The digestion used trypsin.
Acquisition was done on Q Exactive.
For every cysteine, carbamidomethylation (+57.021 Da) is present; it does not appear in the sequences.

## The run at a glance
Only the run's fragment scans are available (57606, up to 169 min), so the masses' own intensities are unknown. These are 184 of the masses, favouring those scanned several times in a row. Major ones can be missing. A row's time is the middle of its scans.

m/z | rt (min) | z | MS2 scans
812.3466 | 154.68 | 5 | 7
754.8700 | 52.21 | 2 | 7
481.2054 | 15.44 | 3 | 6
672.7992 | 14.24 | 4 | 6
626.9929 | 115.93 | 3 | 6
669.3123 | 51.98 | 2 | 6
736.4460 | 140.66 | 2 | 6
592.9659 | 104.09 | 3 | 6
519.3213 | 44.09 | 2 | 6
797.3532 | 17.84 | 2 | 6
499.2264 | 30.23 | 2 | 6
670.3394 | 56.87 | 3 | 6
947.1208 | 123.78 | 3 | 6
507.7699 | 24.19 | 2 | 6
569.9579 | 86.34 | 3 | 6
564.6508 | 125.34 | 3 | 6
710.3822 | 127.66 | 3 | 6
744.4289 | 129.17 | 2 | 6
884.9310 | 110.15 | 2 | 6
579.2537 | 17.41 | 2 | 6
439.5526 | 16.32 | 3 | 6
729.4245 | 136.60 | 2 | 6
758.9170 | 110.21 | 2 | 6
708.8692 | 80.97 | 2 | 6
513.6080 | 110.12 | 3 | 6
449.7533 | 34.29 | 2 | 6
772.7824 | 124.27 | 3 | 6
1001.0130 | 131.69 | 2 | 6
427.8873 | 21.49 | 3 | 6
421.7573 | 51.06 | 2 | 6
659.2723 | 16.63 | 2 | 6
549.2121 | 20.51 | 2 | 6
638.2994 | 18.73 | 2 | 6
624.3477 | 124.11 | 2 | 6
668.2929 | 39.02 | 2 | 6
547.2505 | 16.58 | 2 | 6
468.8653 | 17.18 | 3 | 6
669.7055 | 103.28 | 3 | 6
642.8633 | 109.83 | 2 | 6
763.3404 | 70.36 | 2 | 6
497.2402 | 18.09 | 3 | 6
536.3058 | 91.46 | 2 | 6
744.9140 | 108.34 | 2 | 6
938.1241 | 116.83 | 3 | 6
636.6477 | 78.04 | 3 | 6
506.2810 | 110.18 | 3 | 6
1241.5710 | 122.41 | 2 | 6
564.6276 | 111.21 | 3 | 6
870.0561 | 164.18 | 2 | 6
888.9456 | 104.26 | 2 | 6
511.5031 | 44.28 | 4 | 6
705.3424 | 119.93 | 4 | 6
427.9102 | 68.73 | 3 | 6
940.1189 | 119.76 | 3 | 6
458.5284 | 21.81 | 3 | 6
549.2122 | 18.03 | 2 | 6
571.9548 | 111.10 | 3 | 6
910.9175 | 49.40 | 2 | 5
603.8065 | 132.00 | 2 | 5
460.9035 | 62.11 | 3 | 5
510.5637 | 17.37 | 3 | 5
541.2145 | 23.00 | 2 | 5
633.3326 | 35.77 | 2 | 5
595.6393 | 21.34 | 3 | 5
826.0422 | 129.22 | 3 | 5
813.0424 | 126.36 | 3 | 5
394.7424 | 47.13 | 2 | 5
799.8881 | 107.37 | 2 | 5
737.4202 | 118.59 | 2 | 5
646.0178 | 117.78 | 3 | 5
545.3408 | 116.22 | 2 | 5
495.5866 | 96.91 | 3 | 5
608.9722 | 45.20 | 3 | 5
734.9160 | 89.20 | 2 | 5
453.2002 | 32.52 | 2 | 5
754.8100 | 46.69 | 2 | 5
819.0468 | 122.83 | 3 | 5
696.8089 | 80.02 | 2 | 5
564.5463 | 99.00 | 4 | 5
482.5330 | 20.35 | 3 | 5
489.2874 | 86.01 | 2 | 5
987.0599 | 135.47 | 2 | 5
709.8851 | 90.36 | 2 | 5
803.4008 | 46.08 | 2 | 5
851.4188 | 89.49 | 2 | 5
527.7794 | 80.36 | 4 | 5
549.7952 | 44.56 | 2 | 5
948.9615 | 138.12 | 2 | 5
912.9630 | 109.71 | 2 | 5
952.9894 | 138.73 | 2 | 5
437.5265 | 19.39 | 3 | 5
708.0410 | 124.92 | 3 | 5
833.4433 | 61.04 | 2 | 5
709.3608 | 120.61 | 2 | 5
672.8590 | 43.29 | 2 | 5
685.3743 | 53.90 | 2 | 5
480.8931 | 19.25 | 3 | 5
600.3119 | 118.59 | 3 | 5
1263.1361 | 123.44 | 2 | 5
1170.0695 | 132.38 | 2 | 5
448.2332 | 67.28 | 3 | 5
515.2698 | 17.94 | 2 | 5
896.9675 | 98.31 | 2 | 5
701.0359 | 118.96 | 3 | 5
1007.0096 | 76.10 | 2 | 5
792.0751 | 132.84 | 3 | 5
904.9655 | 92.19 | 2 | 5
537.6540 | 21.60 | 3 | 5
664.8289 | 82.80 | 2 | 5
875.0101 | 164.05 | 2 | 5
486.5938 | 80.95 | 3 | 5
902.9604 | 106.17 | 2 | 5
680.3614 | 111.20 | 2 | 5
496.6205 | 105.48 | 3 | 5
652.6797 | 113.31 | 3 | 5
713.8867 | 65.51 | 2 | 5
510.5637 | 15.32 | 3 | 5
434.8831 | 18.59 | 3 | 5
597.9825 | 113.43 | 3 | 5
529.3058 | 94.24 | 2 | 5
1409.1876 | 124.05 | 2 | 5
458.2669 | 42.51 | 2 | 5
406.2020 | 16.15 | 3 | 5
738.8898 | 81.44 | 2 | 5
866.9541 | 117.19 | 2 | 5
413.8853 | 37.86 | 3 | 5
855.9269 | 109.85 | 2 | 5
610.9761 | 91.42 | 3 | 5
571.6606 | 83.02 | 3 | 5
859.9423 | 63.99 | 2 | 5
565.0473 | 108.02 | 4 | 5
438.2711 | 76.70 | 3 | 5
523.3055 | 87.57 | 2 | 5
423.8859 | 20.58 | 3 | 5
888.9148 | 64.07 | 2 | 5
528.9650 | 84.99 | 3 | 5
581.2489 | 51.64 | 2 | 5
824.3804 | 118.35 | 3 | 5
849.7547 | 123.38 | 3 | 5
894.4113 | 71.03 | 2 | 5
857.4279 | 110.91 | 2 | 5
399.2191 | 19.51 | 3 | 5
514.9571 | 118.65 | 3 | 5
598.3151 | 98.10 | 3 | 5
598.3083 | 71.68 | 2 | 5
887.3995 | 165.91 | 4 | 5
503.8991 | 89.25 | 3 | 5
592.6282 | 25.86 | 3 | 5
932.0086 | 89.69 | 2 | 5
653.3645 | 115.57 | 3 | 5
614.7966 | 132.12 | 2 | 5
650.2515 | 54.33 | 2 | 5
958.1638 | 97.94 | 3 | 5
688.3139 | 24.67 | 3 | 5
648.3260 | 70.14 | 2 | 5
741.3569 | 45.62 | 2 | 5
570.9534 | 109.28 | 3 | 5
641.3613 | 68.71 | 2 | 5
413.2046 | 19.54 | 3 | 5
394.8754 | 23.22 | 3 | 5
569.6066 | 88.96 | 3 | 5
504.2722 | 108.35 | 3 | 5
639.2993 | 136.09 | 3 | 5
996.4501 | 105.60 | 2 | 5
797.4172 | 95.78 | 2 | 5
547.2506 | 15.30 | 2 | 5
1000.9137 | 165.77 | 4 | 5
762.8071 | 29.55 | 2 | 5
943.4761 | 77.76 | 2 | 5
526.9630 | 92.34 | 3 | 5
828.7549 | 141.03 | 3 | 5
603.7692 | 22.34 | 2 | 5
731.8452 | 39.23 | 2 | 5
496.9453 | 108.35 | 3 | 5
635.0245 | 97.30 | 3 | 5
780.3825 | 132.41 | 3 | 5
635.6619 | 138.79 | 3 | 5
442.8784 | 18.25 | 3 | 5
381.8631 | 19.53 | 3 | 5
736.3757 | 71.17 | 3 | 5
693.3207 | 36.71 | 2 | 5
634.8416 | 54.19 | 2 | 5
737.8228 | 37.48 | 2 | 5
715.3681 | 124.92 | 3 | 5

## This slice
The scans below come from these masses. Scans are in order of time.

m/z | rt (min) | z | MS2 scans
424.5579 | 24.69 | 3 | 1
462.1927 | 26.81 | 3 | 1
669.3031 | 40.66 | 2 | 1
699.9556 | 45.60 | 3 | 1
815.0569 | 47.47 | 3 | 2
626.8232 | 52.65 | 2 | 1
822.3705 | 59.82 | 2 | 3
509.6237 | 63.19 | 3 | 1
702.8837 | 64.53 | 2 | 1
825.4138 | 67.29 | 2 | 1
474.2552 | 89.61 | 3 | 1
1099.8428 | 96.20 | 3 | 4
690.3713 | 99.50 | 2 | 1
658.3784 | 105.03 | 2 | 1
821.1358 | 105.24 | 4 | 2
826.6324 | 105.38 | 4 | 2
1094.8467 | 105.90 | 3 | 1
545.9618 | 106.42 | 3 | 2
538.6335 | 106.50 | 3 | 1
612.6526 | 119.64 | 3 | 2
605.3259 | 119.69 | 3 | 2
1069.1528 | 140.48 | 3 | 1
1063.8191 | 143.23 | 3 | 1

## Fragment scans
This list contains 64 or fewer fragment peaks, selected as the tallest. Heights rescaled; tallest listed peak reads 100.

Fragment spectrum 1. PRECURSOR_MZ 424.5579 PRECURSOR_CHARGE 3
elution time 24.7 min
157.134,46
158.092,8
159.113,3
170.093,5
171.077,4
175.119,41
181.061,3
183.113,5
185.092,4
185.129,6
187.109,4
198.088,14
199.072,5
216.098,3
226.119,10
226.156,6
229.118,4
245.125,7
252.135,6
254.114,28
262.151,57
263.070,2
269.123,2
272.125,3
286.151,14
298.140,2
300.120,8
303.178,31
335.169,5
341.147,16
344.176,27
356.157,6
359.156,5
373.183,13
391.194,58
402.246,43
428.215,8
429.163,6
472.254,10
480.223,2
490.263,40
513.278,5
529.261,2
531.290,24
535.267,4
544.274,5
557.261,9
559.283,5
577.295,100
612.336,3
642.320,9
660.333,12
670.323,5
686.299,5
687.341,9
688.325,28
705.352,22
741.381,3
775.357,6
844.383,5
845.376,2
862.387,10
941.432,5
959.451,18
Fragment annotation: a2 157.13 | y3 402.25 | y1 175.12 | y2 303.18 | y4 531.29 | y8 959.45 | y2-NH3 286.15 | y5 660.33 | y7 862.39 | y5-H2O 642.32 | internal KPSD 428.22 | y1-NH3 158.09 | internal PSD 300.12 | y6 775.36 | internal PSDE 429.16 | b2 185.13 | y4-H2O 513.28 | y8-H2O 941.43 | y7-H2O 844.38 | y9^2+ 544.27 | y9-H2O^2+ 535.27 | b7 741.38 | b6 612.34 | y8^2+ 480.22
Likeliest peptide: AIKPSDEEVQR (confident, 99%)

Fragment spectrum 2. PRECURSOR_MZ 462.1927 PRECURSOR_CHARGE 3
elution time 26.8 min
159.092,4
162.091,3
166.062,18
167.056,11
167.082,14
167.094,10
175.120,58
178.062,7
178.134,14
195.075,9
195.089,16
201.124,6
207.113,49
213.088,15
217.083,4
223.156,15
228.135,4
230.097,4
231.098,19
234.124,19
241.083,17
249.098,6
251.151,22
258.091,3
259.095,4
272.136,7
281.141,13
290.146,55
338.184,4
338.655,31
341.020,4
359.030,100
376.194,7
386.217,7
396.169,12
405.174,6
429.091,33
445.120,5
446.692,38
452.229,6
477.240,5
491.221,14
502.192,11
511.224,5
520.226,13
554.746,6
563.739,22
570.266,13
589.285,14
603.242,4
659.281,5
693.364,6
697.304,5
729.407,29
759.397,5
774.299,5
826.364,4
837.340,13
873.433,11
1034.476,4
Fragment annotation: y1 175.12 | y2 290.15 | y7^2+ 446.69 | y5^2+ 338.66 | y9^2+ 563.74 | a2 231.10 | b2-H2O 241.08 | y8^2+ 520.23 | y4^2+ 281.14 | y6^2+ 396.17 | internal DDRD 502.19 | y2-H2O 272.14 | y3 405.17 | y8-H2O^2+ 511.22 | y5-NH3 659.28 | y6-NH3 774.30 | b2 259.10
Likeliest peptide: EESFTDDRDDR (confident, 99%)

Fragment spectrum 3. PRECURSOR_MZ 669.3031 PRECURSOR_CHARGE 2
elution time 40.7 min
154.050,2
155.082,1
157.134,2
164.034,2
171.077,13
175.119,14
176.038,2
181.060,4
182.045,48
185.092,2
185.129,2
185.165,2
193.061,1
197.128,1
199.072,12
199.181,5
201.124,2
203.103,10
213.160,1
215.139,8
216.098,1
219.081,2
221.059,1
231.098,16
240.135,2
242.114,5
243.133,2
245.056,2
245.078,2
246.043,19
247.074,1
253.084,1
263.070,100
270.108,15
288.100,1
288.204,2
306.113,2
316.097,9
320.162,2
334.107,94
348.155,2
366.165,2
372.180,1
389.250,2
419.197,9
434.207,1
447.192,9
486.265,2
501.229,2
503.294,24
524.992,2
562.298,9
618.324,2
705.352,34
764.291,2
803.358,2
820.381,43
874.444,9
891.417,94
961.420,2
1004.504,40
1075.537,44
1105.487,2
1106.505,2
Fragment annotation: b2 263.07 | y8 891.42 | b3 334.11 | y10 1075.54 | y7 820.38 | y9 1004.50 | y6 705.35 | y4 503.29 | b3-CH4SO 270.11 | y1 175.12 | b2-CH4SO 199.07 | b3-H2O 316.10 | b4 447.19 | a4 419.20 | internal TI 215.14 | y7-NH3 803.36 | y5 618.32 | y2 288.20 | y3 389.25 | a3 306.11 | internal AL 185.13 | y4-NH3 486.27 | b2-H2O 245.06 | internal M[+15.9949]A 219.08 | internal AL-CO 157.13 | internal NT 216.10 | internal TI-H2O 197.13
Likeliest peptide: DM[+15.9949]ALADSDNTIR (confident, 99%)

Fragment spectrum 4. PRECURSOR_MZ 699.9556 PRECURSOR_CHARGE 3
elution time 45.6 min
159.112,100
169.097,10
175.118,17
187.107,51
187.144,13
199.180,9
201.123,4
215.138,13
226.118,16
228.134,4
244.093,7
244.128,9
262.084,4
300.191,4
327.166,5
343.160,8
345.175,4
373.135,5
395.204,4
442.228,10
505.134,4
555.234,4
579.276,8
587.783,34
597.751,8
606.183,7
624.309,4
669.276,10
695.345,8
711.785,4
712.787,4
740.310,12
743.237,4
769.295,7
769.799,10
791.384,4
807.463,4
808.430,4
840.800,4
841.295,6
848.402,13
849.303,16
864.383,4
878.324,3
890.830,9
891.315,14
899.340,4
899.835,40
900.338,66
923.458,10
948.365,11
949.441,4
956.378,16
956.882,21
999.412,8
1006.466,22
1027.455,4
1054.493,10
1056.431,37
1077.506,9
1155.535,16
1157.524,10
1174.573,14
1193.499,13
Fragment annotation: a2 159.11 | y7 900.34 | b2 187.11 | y15^2+ 899.84 | y9 1056.43 | y16^2+ isotope 956.88 | y1 175.12 | y14^2+ 849.30 | y16^2+ 956.38 | y15-NH3^2+ 891.32 | internal IT-CO 187.14 | internal IT 215.14 | y10 1193.50 | y6 740.31 | y13^2+ isotope 769.80 | y5 669.28 | b2-H2O 169.10 | y15-H2O^2+ 890.83 | y8 999.41 | y13^2+ 769.30 | y14-NH3^2+ isotope 841.30 | b3 300.19 | y4 555.23 | internal CDND 505.13 | internal TC 262.08 | y14-NH3^2+ 840.80 | y3 395.20 | y12^2+ 711.79
Likeliest peptide: SVITCDNDHGVCANCYGR (confident, 99%)

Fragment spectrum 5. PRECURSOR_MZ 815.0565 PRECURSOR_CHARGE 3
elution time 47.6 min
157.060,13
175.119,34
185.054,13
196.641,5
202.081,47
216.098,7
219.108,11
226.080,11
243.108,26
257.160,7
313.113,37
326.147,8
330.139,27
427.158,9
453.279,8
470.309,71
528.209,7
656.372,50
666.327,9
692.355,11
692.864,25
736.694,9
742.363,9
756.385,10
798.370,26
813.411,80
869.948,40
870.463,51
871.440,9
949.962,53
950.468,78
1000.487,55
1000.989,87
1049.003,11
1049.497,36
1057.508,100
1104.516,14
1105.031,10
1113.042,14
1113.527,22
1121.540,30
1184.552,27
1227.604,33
Fragment annotation: y18^2+ 1057.51 | y17^2+ isotope 1000.99 | y14^2+ 813.41 | y16^2+ isotope 950.47 | y4 470.31 | y17^2+ 1000.49 | y16^2+ 949.96 | y6 656.37 | b2 202.08 | y15^2+ 869.95 | b3-NH3 313.11 | y1 175.12 | y11 1227.60 | y19^2+ 1121.54 | b3 330.14 | internal NQ 243.11 | y10-NH3 1113.53 | b2-NH3 185.05 | y12^2+ 692.36 | y18-NH3^2+ 1049.00 | y13^2+ 756.39 | b4-NH3 427.16 | y4-NH3 453.28 | b5-NH3 528.21 | y2-NH3 257.16 | internal NT 216.10
Likeliest peptide: SNQNTCINQRPTCNVGEPVVR (confident, 99%)

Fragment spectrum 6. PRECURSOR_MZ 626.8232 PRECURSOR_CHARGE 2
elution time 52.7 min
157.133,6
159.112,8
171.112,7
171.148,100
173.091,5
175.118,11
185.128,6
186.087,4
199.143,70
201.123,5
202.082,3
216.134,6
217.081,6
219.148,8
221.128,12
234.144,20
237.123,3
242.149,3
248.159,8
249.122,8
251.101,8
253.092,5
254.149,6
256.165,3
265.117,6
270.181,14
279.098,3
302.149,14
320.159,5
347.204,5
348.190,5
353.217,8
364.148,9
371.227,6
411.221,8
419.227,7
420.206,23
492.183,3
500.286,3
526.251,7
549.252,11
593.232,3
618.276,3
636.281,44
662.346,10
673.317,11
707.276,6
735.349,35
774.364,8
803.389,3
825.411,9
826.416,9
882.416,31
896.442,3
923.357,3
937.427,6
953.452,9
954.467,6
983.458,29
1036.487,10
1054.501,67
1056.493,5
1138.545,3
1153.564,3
Fragment annotation: y1 175.12 | y6 662.35 | y7 isotope 826.42 | y7 825.41 | b2 171.11 | y3 347.20 | y8 896.44 | y11 1138.55
Likeliest peptide: IGQGAYSLDTAR isolated at M+1 (fairly confident, 90%)

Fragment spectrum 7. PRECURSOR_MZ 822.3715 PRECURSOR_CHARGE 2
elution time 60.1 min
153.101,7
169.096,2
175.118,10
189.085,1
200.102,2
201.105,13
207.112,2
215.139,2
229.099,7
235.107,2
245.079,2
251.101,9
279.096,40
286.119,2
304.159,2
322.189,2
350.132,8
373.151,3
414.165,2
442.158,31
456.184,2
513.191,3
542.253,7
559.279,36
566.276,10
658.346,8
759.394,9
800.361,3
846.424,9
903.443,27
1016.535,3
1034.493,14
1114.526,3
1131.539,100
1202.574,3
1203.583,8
Fragment annotation: y11 1131.54 | b2 279.10 | y5 559.28 | b3 442.16 | y9 903.44 | y10 1034.49 | internal PM-CO 201.11 | y1 175.12 | y11^2+ 566.28 | y8 846.42 | y7 759.39 | a2 251.10 | internal DYA 350.13 | y6 658.35 | internal PM 229.10 | y5-NH3 542.25 | y12 1202.57 | b4 513.19 | internal PMGS 373.15 | internal PMG 286.12 | internal YA-CO 207.11 | internal YA 235.11 | y2 304.16 | a3 414.17 | internal AP 169.10 | internal ST 189.09
Likeliest peptide: YDYAPMGSTVPASER (confident, 99%)

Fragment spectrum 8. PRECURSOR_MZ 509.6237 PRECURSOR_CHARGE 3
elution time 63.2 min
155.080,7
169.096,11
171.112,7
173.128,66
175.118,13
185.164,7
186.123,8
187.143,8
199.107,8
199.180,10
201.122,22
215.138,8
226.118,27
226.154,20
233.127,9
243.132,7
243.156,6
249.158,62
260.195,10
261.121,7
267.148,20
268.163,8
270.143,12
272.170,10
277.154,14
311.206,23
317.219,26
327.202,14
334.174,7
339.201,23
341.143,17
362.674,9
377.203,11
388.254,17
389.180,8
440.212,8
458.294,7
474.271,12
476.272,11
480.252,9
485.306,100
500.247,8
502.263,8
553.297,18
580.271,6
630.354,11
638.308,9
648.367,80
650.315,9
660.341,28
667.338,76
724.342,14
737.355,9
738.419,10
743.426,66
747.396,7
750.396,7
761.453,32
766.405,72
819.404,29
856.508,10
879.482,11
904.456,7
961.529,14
Fragment annotation: y5 485.31 | y6 648.37 | b6 667.34 | b7 766.41 | y7 761.45 | internal PAG 226.12 | y3 317.22 | internal PAGL 339.20 | b2 226.15 | b5 553.30 | y4 388.25 | internal PEN 341.14 | b5^2+ 277.15 | b3 327.20 | internal PA 169.10 | b8 879.48 | y2 260.20 | b6-NH3 650.32 | internal YP-CO 233.13 | internal PTPENV 638.31 | internal PT 199.11 | internal YPAG 389.18 | internal PENV 440.21 | internal GL 171.11 | internal YP 261.12 | b6^2+ 334.17 | y5^2+ 243.16
Likeliest peptide: KPTPENVIYPAGLK (confident, 99%)

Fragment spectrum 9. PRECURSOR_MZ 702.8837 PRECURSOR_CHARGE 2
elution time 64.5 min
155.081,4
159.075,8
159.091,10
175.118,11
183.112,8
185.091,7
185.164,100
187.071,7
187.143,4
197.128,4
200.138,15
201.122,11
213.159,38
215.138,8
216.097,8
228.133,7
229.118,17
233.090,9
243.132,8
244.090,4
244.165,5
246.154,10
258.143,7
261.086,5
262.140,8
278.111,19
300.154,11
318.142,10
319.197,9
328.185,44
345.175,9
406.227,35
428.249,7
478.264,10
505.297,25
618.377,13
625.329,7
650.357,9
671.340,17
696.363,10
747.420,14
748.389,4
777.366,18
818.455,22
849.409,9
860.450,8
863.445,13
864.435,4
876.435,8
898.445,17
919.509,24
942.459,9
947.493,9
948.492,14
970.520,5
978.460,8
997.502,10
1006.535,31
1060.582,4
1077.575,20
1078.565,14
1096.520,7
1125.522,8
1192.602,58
Fragment annotation: a2 185.16 | y12 1192.60 | b3 328.19 | b2 213.16 | y4 406.23 | y10 1006.54 | y5 505.30 | y9 919.51 | y8 818.46 | y11 1077.58 | internal LD 229.12 | y2-H2O 200.14 | y7 747.42 | y6 618.38 | y2-NH3 201.12 | internal LDA 300.15 | y3 319.20 | internal EI 243.13 | internal EI-CO 215.14 | internal AS 159.08 | internal DA 187.07
Likeliest peptide: VLDASTAEIVSTAK (confident, 99%)

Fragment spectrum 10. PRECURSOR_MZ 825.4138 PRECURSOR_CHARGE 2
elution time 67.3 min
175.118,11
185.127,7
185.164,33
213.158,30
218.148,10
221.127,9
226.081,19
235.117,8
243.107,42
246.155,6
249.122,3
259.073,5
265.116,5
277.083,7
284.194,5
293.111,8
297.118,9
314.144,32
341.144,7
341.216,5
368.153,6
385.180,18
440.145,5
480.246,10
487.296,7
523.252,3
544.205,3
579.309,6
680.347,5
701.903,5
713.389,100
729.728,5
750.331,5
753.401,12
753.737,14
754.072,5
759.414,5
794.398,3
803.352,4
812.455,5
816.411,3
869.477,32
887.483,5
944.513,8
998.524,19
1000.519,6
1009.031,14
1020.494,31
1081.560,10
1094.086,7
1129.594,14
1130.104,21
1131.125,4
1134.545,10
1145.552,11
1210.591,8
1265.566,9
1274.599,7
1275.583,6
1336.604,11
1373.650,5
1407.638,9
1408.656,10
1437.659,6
Fragment annotation: y6 713.39 | a2 185.16 | y8 869.48 | b2 213.16 | y9 998.52 | y1 175.12 | y10 1145.55 | y10-CH4SO 1081.56 | y11-CH4SO 1210.59 | y11 1274.60 | y4 487.30 | y12 1437.66 | y2 246.16 | y7 812.46 | internal YEM[+15.9949] 440.15 | p-H2O^2+ 816.41
Likeliest peptide: VLYEM[+15.9949]EGVPEQIAR (confident, 99%)

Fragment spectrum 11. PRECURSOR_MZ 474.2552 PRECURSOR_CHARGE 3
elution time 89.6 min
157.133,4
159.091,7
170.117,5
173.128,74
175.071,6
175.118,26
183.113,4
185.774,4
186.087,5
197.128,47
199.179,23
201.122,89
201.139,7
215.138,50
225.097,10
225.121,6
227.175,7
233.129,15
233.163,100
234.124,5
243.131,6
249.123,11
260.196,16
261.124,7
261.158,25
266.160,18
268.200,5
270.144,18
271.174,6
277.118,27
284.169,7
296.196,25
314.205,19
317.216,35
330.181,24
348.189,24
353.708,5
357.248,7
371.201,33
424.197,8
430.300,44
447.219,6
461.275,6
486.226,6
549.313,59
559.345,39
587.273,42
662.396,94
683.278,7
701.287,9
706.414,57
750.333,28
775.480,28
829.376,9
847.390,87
Fragment annotation: a2 233.16 | y7 847.39 | y5 587.27 | y3 371.20 | y6 750.33 | b2 261.16 | internal LSL-H2O 296.20 | b3 348.19 | b3-H2O 330.18 | internal LSL 314.21 | y2-H2O 266.16 | y7-H2O 829.38 | internal PYTDSH 701.29 | y7^2+ 424.20 | y2 284.17 | b4 461.28 | y4 486.23
Likeliest peptide: FLSLLPYTDSHK (confident, 99%)

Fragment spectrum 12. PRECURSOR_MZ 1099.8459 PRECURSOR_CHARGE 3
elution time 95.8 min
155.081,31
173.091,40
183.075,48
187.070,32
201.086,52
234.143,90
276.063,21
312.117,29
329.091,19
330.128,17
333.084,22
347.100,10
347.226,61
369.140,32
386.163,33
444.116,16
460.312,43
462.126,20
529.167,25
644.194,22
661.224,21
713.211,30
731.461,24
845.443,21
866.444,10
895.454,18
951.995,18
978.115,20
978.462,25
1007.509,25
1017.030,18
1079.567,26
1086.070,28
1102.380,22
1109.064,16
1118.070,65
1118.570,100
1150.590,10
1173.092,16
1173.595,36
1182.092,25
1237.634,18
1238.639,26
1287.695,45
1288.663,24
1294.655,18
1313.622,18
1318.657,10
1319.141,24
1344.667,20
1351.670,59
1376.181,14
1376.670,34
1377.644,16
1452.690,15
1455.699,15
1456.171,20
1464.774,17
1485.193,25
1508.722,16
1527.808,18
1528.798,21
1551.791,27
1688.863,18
Fragment annotation: y23^2+ isotope 1118.57 | y2 234.14 | y23^2+ 1118.07 | y3 347.23 | y15 1351.67 | b2 201.09 | b2-H2O 183.08 | y4 460.31 | a2 173.09 | y24-NH3^2+ 1173.60 | b4-H2O 369.14 | internal EG 187.07 | b3-H2O 312.12 | y23-CH4SO^2+ 1086.07 | y17 1551.79 | y25^2+ 1238.64 | y11 1079.57 | b5-H2O 529.17 | y24^2+ 1182.09 | y21-NH3^2+ 1007.51 | y7 731.46 | internal GCD 333.08 | b6-H2O 644.19 | b10-H2O 1102.38 | internal CD 276.06 | internal EGCD 462.13 | y28^2+ 1456.17 | internal EGC-H2O 329.09 | y14 1294.66 | y18 1688.86 | y19^2+ 895.45 | y13 1237.63 | y20^2+ 952.00 | y16 1464.77 | b3 330.13 | y23-H2O^2+ 1109.06 | y24-H2O^2+ 1173.09 | y27^2+ 1376.18 | y26^2+ 1318.66 | internal EGC 347.10
Likeliest peptide: EAEGCDCLQGFQLTHSLGGGTGSGM[+15.9949]GTLLISK (confident, 99%)

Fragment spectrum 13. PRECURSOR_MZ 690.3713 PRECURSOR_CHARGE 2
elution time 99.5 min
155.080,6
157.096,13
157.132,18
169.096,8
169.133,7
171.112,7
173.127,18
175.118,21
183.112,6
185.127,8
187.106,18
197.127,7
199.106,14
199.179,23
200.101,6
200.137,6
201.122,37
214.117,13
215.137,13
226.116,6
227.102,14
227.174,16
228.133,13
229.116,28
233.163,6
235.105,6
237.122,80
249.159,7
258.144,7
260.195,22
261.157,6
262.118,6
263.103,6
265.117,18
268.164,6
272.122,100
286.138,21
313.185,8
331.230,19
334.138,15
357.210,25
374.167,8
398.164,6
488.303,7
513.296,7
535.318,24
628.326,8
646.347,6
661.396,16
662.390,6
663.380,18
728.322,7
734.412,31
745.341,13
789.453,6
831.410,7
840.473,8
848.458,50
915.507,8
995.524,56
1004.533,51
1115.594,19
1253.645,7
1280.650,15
Fragment annotation: b3 272.12 | y9 995.52 | y8 848.46 | y7 734.41 | y5 535.32 | y2 260.20 | internal GDL 286.14 | y3 331.23 | y6 663.38 | y12 1280.65 | b2 157.10 | y6-NH3 646.35
Likeliest peptide: VGDLFNAQGFALK (confident, 99%)

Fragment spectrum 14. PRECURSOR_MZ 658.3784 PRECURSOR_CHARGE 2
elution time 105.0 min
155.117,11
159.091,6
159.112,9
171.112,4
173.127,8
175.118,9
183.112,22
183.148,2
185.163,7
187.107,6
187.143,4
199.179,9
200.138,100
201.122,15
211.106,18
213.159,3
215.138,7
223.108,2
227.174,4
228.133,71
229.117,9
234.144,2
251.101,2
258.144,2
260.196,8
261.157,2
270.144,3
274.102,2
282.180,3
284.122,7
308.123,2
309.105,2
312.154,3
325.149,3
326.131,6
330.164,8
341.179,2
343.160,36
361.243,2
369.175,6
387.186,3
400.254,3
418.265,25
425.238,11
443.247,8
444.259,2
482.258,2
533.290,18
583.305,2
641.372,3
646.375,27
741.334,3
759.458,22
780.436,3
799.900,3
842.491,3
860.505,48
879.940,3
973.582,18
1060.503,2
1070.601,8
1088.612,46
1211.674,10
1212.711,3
Fragment annotation: a2 200.14 | b2 228.13 | y8 860.51 | y10 1088.61 | b3 343.16 | y6 646.38 | y4 418.27 | y7 759.46 | y9 973.58 | y5 533.29 | b2-NH3 211.11 | internal LD-CO 201.12 | internal LD 229.12 | internal LL-CO 199.18 | internal LDIT 443.25 | y10-H2O 1070.60 | y2 260.20 | internal DIT 330.16 | internal IT 215.14 | b3-NH3 326.13 | internal IT-CO 187.14 | internal LL 227.17 | b3-H2O 325.15 | internal LDGT 387.19 | internal DIT-H2O 312.15 | y4-H2O 400.25 | y8-H2O 842.49 | y3 361.24 | internal DGT 274.10
Likeliest peptide: NLDITLLDGTIK (confident, 99%)

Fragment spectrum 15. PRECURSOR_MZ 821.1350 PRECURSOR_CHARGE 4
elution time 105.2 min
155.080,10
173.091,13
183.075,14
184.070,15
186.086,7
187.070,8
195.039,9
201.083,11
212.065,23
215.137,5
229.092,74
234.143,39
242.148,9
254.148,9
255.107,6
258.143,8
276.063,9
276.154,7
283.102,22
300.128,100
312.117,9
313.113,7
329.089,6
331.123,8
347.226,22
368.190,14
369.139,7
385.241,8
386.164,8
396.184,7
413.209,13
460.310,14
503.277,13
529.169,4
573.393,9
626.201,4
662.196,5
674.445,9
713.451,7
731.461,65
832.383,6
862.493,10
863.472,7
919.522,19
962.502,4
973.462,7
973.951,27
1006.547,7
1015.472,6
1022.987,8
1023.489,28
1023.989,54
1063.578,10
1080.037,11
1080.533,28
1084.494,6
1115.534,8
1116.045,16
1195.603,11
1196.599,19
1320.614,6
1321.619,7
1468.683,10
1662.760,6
Relative to scan 12, this peptide measures about 16.00 Da lighter. The peaks in common include that scan's b2, y2, y3, y4 and y7. Shifted by that mass: that scan's y11 to 1063.58.
Fragment annotation: y7 731.46 | y2 234.14 | y3 347.23 | y9 919.52 | b2-H2O 183.08 | y4 460.31 | a2 173.09 | b2 201.08 | y11 1063.58 | y8 862.49 | y6 674.45 | y5 573.39 | b3-H2O 312.12 | internal SLG 258.14 | internal GTLL 385.24 | y10 1006.55 | b4-H2O 369.14 | y7-H2O 713.45 | b5-H2O 529.17
Likeliest peptide: EAEGCDCLQGFQLTHSLGGGTGSGMGTLLISK (fairly confident, 90%)

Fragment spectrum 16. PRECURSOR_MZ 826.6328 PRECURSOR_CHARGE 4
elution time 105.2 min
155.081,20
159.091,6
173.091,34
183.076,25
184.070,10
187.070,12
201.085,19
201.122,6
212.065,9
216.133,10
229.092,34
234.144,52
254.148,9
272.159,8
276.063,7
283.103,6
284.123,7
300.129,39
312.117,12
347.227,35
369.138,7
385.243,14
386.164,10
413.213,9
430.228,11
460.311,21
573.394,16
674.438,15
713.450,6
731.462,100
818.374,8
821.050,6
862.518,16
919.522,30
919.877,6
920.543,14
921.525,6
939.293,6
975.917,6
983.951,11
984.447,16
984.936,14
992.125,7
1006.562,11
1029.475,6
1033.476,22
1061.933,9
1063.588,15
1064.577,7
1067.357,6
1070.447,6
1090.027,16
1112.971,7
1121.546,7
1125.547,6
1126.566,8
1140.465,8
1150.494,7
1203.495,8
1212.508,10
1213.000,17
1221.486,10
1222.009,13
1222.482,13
Fragment annotation: y7 731.46 | y2 234.14 | y3 347.23 | a2 173.09 | y9 919.52 | b2-H2O 183.08 | y4 460.31 | b2 201.09 | b24-NH3^2+ 1213.00 | y8 862.52 | y5 573.39 | y6 674.44 | y11 1063.59 | internal GTLL 385.24 | b3-H2O 312.12 | internal EG 187.07 | y10 1006.56 | b24^2+ 1221.49 | b24-H2O^2+ 1212.51 | y2-H2O 216.13 | b20-NH3^2+ 1061.93 | internal GTL-H2O 254.15 | internal GTL 272.16 | b22-H2O^2+ 1140.47 | b4-H2O 369.14 | y29^3+ 992.13 | internal SL 201.12 | b9-H2O 1067.36 | b17-H2O^2+ 975.92 | y7-H2O 713.45 | b20^2+ 1070.45 | b8-H2O 939.29
Likeliest peptide: EAEGCDCLQGFQLTHSLGGGTGSGMGTLLISK with a sodium ion in place of a proton (+21.982 Da) (unlocalised) (tentative, 40%)

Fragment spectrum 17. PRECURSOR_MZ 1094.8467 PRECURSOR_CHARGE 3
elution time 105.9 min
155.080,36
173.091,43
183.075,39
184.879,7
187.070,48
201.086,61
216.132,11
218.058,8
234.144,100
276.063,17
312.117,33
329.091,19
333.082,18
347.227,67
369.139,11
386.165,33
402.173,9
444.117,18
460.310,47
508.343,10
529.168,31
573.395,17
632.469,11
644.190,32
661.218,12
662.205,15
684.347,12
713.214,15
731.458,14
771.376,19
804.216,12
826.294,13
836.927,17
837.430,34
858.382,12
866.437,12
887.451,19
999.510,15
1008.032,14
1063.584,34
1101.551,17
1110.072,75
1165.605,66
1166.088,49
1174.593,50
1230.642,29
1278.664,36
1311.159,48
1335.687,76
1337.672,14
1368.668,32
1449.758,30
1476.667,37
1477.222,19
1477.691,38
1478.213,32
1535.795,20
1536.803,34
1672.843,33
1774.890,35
Fragment annotation: y2 234.14 | y15 1335.69 | y23^2+ 1110.07 | y3 347.23 | b2 201.09 | internal EG 187.07 | y4 460.31 | a2 173.09 | b2-H2O 183.08 | y14 1278.66 | y18^2+ isotope 837.43 | y11 1063.58 | y17 isotope 1536.80 | y18 1672.84 | b3-H2O 312.12 | b6-H2O 644.19 | b5-H2O 529.17 | y25^2+ 1230.64 | y17 1535.80 | y19^2+ 887.45 | internal GCD 333.08 | y23-NH3^2+ 1101.55 | y18^2+ 836.93 | internal CD 276.06 | y5 573.40 | b6 662.21 | y21-NH3^2+ 999.51 | y21^2+ 1008.03 | y7 731.46 | b7-H2O 804.22 | y2-H2O 216.13 | b4-H2O 369.14 | internal GC 218.06
Likeliest peptide: EAEGCDCLQGFQLTHSLGGGTGSGMGTLLISK isolated at M+1 (tentative, 55%); alternatively EAEGCDCLQ[+0.9840]GFQLTHSLGGGTGSGMGTLLISK (doubtful, 35%)
The 1 Da shift has two readings: isotope or deamidation.

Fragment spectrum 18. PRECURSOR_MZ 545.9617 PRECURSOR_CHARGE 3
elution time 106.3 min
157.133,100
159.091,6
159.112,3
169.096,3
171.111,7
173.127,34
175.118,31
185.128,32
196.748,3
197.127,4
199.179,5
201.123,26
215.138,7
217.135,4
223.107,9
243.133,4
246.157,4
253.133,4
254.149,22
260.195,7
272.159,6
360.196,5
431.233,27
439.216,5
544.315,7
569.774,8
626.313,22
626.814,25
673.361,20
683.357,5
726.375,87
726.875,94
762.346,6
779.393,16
Fragment annotation: a2 157.13 | y14^2+ isotope 726.88 | y14^2+ 726.38 | internal IS-CO 173.13 | b2 185.13 | y1 175.12 | y4 431.23 | internal IS 201.12 | y12^2+ isotope 626.81 | b3-H2O 254.15 | y12^2+ 626.31 | y6 673.36 | y11^2+ 569.77 | internal IG 171.11 | y5 544.32 | internal EI-CO 215.14 | b3 272.16 | y3 360.20 | y2 246.16 | internal EI 243.13
Likeliest peptide: AISIIGLSADEIANAR and a sodium ion in place of a proton (+21.982 Da), position not fixed by the fragments (fairly confident, 90%)

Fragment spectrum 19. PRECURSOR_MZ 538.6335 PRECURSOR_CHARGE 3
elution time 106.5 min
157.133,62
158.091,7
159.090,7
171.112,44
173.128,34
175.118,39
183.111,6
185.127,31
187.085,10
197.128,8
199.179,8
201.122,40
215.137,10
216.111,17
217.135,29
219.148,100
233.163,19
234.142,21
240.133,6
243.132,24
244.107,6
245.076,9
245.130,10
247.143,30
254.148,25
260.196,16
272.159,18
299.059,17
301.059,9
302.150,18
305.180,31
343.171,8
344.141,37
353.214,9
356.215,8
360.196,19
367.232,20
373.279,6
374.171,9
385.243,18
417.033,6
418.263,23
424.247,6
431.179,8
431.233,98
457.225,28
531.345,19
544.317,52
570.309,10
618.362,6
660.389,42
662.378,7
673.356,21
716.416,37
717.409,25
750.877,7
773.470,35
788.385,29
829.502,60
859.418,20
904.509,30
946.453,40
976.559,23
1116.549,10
Compared with scan 18, the neutral mass is about 21.98 Da lighter. Recurring here: scan 18's b2, b3, y1, y3, y4, y5 and y6.
Fragment annotation: y4 431.23 | a2 157.13 | y5 544.32 | y9 946.45 | y1 175.12 | b2 185.13 | y7 788.39 | b3-H2O 254.15 | y6 673.36 | y8 859.42 | b4-H2O 367.23 | y3 360.20 | b3 272.16 | b4 385.24 | y11 1116.55 | y3-NH3 343.17 | y1-NH3 158.09
Likeliest peptide: AISIIGLSADEIANAR (confident, 99%)

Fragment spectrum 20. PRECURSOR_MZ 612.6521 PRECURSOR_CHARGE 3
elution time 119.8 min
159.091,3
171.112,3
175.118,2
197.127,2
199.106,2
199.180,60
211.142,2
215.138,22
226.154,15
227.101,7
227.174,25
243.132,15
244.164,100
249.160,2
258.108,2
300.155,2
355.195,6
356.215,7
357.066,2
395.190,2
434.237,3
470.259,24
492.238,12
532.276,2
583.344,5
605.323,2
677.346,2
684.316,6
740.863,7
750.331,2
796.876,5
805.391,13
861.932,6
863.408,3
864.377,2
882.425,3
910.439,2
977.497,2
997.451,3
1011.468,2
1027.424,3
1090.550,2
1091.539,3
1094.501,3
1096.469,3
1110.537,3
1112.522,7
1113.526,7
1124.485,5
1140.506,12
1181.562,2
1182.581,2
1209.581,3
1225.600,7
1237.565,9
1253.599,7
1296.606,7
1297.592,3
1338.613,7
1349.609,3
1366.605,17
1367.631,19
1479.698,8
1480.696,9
Fragment annotation: y2 244.16 | a2 199.18 | b2 227.17 | internal LE-CO 215.14 | y12 1367.63 | internal LE 243.13 | y2-H2O 226.15 | y14^2+ 805.39 | y4 492.24 | y13 1480.70 | y11 1296.61 | b3 356.22 | y13^2+ 740.86 | y12^2+ 684.32 | y15^2+ 861.93 | y14-NH3^2+ 796.88 | y9 1110.54 | y12-H2O 1349.61 | y7 882.43 | y8 997.45 | y10 1181.56 | internal ADA 258.11 | y5 605.32 | y3 395.19 | internal IP 211.14 | internal LAD 300.16
Likeliest peptide: ILELADALDNYIPEPK with a sodium ion in place of a proton (+21.982 Da); the site is not settled (fairly confident, 90%)

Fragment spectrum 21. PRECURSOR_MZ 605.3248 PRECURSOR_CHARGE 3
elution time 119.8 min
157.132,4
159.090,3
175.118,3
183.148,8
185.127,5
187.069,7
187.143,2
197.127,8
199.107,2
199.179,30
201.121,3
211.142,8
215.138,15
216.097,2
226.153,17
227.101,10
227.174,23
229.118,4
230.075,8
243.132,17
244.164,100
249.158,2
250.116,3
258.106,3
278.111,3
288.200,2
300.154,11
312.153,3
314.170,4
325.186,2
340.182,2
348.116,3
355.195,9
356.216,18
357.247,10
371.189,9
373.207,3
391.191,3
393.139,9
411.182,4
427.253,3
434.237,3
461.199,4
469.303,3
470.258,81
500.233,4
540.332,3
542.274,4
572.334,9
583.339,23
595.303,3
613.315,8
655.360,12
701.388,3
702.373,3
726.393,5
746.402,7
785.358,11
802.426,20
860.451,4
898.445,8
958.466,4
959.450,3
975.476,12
Relative to scan 20, this peptide measures about 21.98 Da lighter. Recurring here: that scan's b2, b3 and y2. Moved by the same mass: that scan's y3 to 373.21, y4 to 470.26, y5 to 583.34, y7 to 860.45, y8 to 975.48.
Fragment annotation: y2 244.16 | y4 470.26 | a2 199.18 | y5 583.34 | b2 227.17 | b3 356.22 | y2-H2O 226.15 | internal LE 243.13 | internal LE-CO 215.14 | b6 655.36 | y8 975.48 | internal LAD 300.15 | internal PE 227.10 | internal DNY 393.14 | internal LADA 371.19 | y3-H2O 355.20 | internal DN 230.08 | internal IP 211.14 | internal IP-CO 183.15 | y6 746.40 | internal AD 187.07 | internal LA 185.13 | b7 726.39 | y7 860.45 | internal LD 229.12 | internal LA-CO 157.13 | internal ELA 314.17 | y8-NH3 958.47 | internal NY-CO 250.12 | internal NY 278.11 | b4 469.30 | b5 540.33 | internal LELA 427.25 | internal LD-CO 201.12 | y3 373.21 | internal ADA 258.11 | internal IPE 340.18 | internal PE-CO 199.11
Likeliest peptide: ILELADALDNYIPEPK (confident, 99%)

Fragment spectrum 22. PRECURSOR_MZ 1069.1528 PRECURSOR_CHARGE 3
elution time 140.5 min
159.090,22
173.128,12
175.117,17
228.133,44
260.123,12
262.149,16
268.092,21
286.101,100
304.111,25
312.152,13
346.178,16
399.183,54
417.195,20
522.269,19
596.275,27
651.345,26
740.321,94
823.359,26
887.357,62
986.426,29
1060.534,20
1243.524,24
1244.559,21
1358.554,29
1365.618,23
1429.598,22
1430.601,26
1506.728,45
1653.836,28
Fragment annotation: b3-H2O 286.10 | y7 740.32 | y8 887.36 | b4-H2O 399.18 | y13 1358.55 | y9 986.43 | y5 596.28 | y14 isotope 1430.60 | y8-CH4SO 823.36 | b3 304.11 | y12 1243.52 | y14 1429.60 | W immonium 159.09 | b4 417.20 | y1 175.12 | y3 346.18 | internal TSA 260.12
Likeliest peptide: DSTIWWTSAAESIQSLADGEAVM[+15.9949]GSSYNGR (fairly confident, 90%)

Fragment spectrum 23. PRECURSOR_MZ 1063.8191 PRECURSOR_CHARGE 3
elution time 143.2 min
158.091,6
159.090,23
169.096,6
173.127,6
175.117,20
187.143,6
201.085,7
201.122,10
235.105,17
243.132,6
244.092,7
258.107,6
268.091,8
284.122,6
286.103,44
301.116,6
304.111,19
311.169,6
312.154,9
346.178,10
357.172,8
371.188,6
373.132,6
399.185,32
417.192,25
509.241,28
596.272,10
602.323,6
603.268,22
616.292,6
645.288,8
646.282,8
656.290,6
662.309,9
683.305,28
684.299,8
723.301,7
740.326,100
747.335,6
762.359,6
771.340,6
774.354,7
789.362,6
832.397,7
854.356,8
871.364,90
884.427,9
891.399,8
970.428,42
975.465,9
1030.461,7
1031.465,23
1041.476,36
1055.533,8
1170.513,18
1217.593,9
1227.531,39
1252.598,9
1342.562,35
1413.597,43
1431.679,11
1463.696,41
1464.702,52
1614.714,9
Relative to scan 22, this peptide measures about 16.00 Da lighter. Shared peaks include scan 22's b3, b4, y1, y3, y5 and y7. Moved by the same mass: that scan's y8 to 871.36, y9 to 970.43, y12 to 1227.53, y13 to 1342.56, y14 to 1413.60.
Fragment annotation: y7 740.33 | y8 871.36 | b3-H2O 286.10 | y14 1413.60 | y9 970.43 | y12 1227.53 | y10 1041.48 | y13 1342.56 | b4-H2O 399.19 | y4 509.24 | y6 683.31 | b4 417.19 | W immonium 159.09 | b5 603.27 | y1 175.12 | b3 304.11 | y11 1170.51 | y5 596.27 | internal SI 201.12 | y3 346.18 | internal LADG 357.17 | b9-H2O 1030.46 | y7-NH3 723.30 | internal ADG 244.09 | internal AE 201.09 | y1-NH3 158.09 | b6-H2O 771.34 | b6 789.36 | internal GEA 258.11 | internal ADGE 373.13 | internal SI-CO 173.13
Likeliest peptide: DSTIWWTSAAESIQSLADGEAVMGSSYNGR (confident, 99%)

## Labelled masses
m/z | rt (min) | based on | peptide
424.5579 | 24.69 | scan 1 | AIKPSDEEVQR
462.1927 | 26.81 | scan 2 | EESFTDDRDDR
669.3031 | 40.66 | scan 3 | DM[+15.9949]ALADSDNTIR
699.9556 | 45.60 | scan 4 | SVITCDNDHGVCANCYGR
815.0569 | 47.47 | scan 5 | SNQNTCINQRPTCNVGEPVVR
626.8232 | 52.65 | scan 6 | IGQGAYSLDTAR isolated at M+1
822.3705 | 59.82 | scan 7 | YDYAPMGSTVPASER
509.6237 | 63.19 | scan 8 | KPTPENVIYPAGLK
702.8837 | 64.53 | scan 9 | VLDASTAEIVSTAK
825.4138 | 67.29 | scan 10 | VLYEM[+15.9949]EGVPEQIAR
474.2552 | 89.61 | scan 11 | FLSLLPYTDSHK
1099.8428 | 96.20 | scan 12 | EAEGCDCLQGFQLTHSLGGGTGSGM[+15.9949]GTLLISK
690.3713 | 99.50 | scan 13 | VGDLFNAQGFALK
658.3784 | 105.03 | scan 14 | NLDITLLDGTIK
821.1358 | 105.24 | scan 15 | EAEGCDCLQGFQLTHSLGGGTGSGMGTLLISK
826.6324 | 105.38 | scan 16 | EAEGCDCLQGFQLTHSLGGGTGSGMGTLLISK + a sodium ion in place of a proton (+21.982 Da) (site open) (only a guess)
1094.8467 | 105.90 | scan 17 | EAEGCDCLQGFQLTHSLGGGTGSGMGTLLISK isolated at M+1 (uncertain)
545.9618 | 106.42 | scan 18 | AISIIGLSADEIANAR with a sodium ion in place of a proton (+21.982 Da) (unlocalised)
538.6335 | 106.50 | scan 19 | AISIIGLSADEIANAR
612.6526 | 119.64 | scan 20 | ILELADALDNYIPEPK + a sodium ion in place of a proton (+21.982 Da) (site open)
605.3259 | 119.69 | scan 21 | ILELADALDNYIPEPK
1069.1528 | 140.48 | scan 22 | DSTIWWTSAAESIQSLADGEAVM[+15.9949]GSSYNGR
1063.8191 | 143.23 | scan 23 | DSTIWWTSAAESIQSLADGEAVMGSSYNGR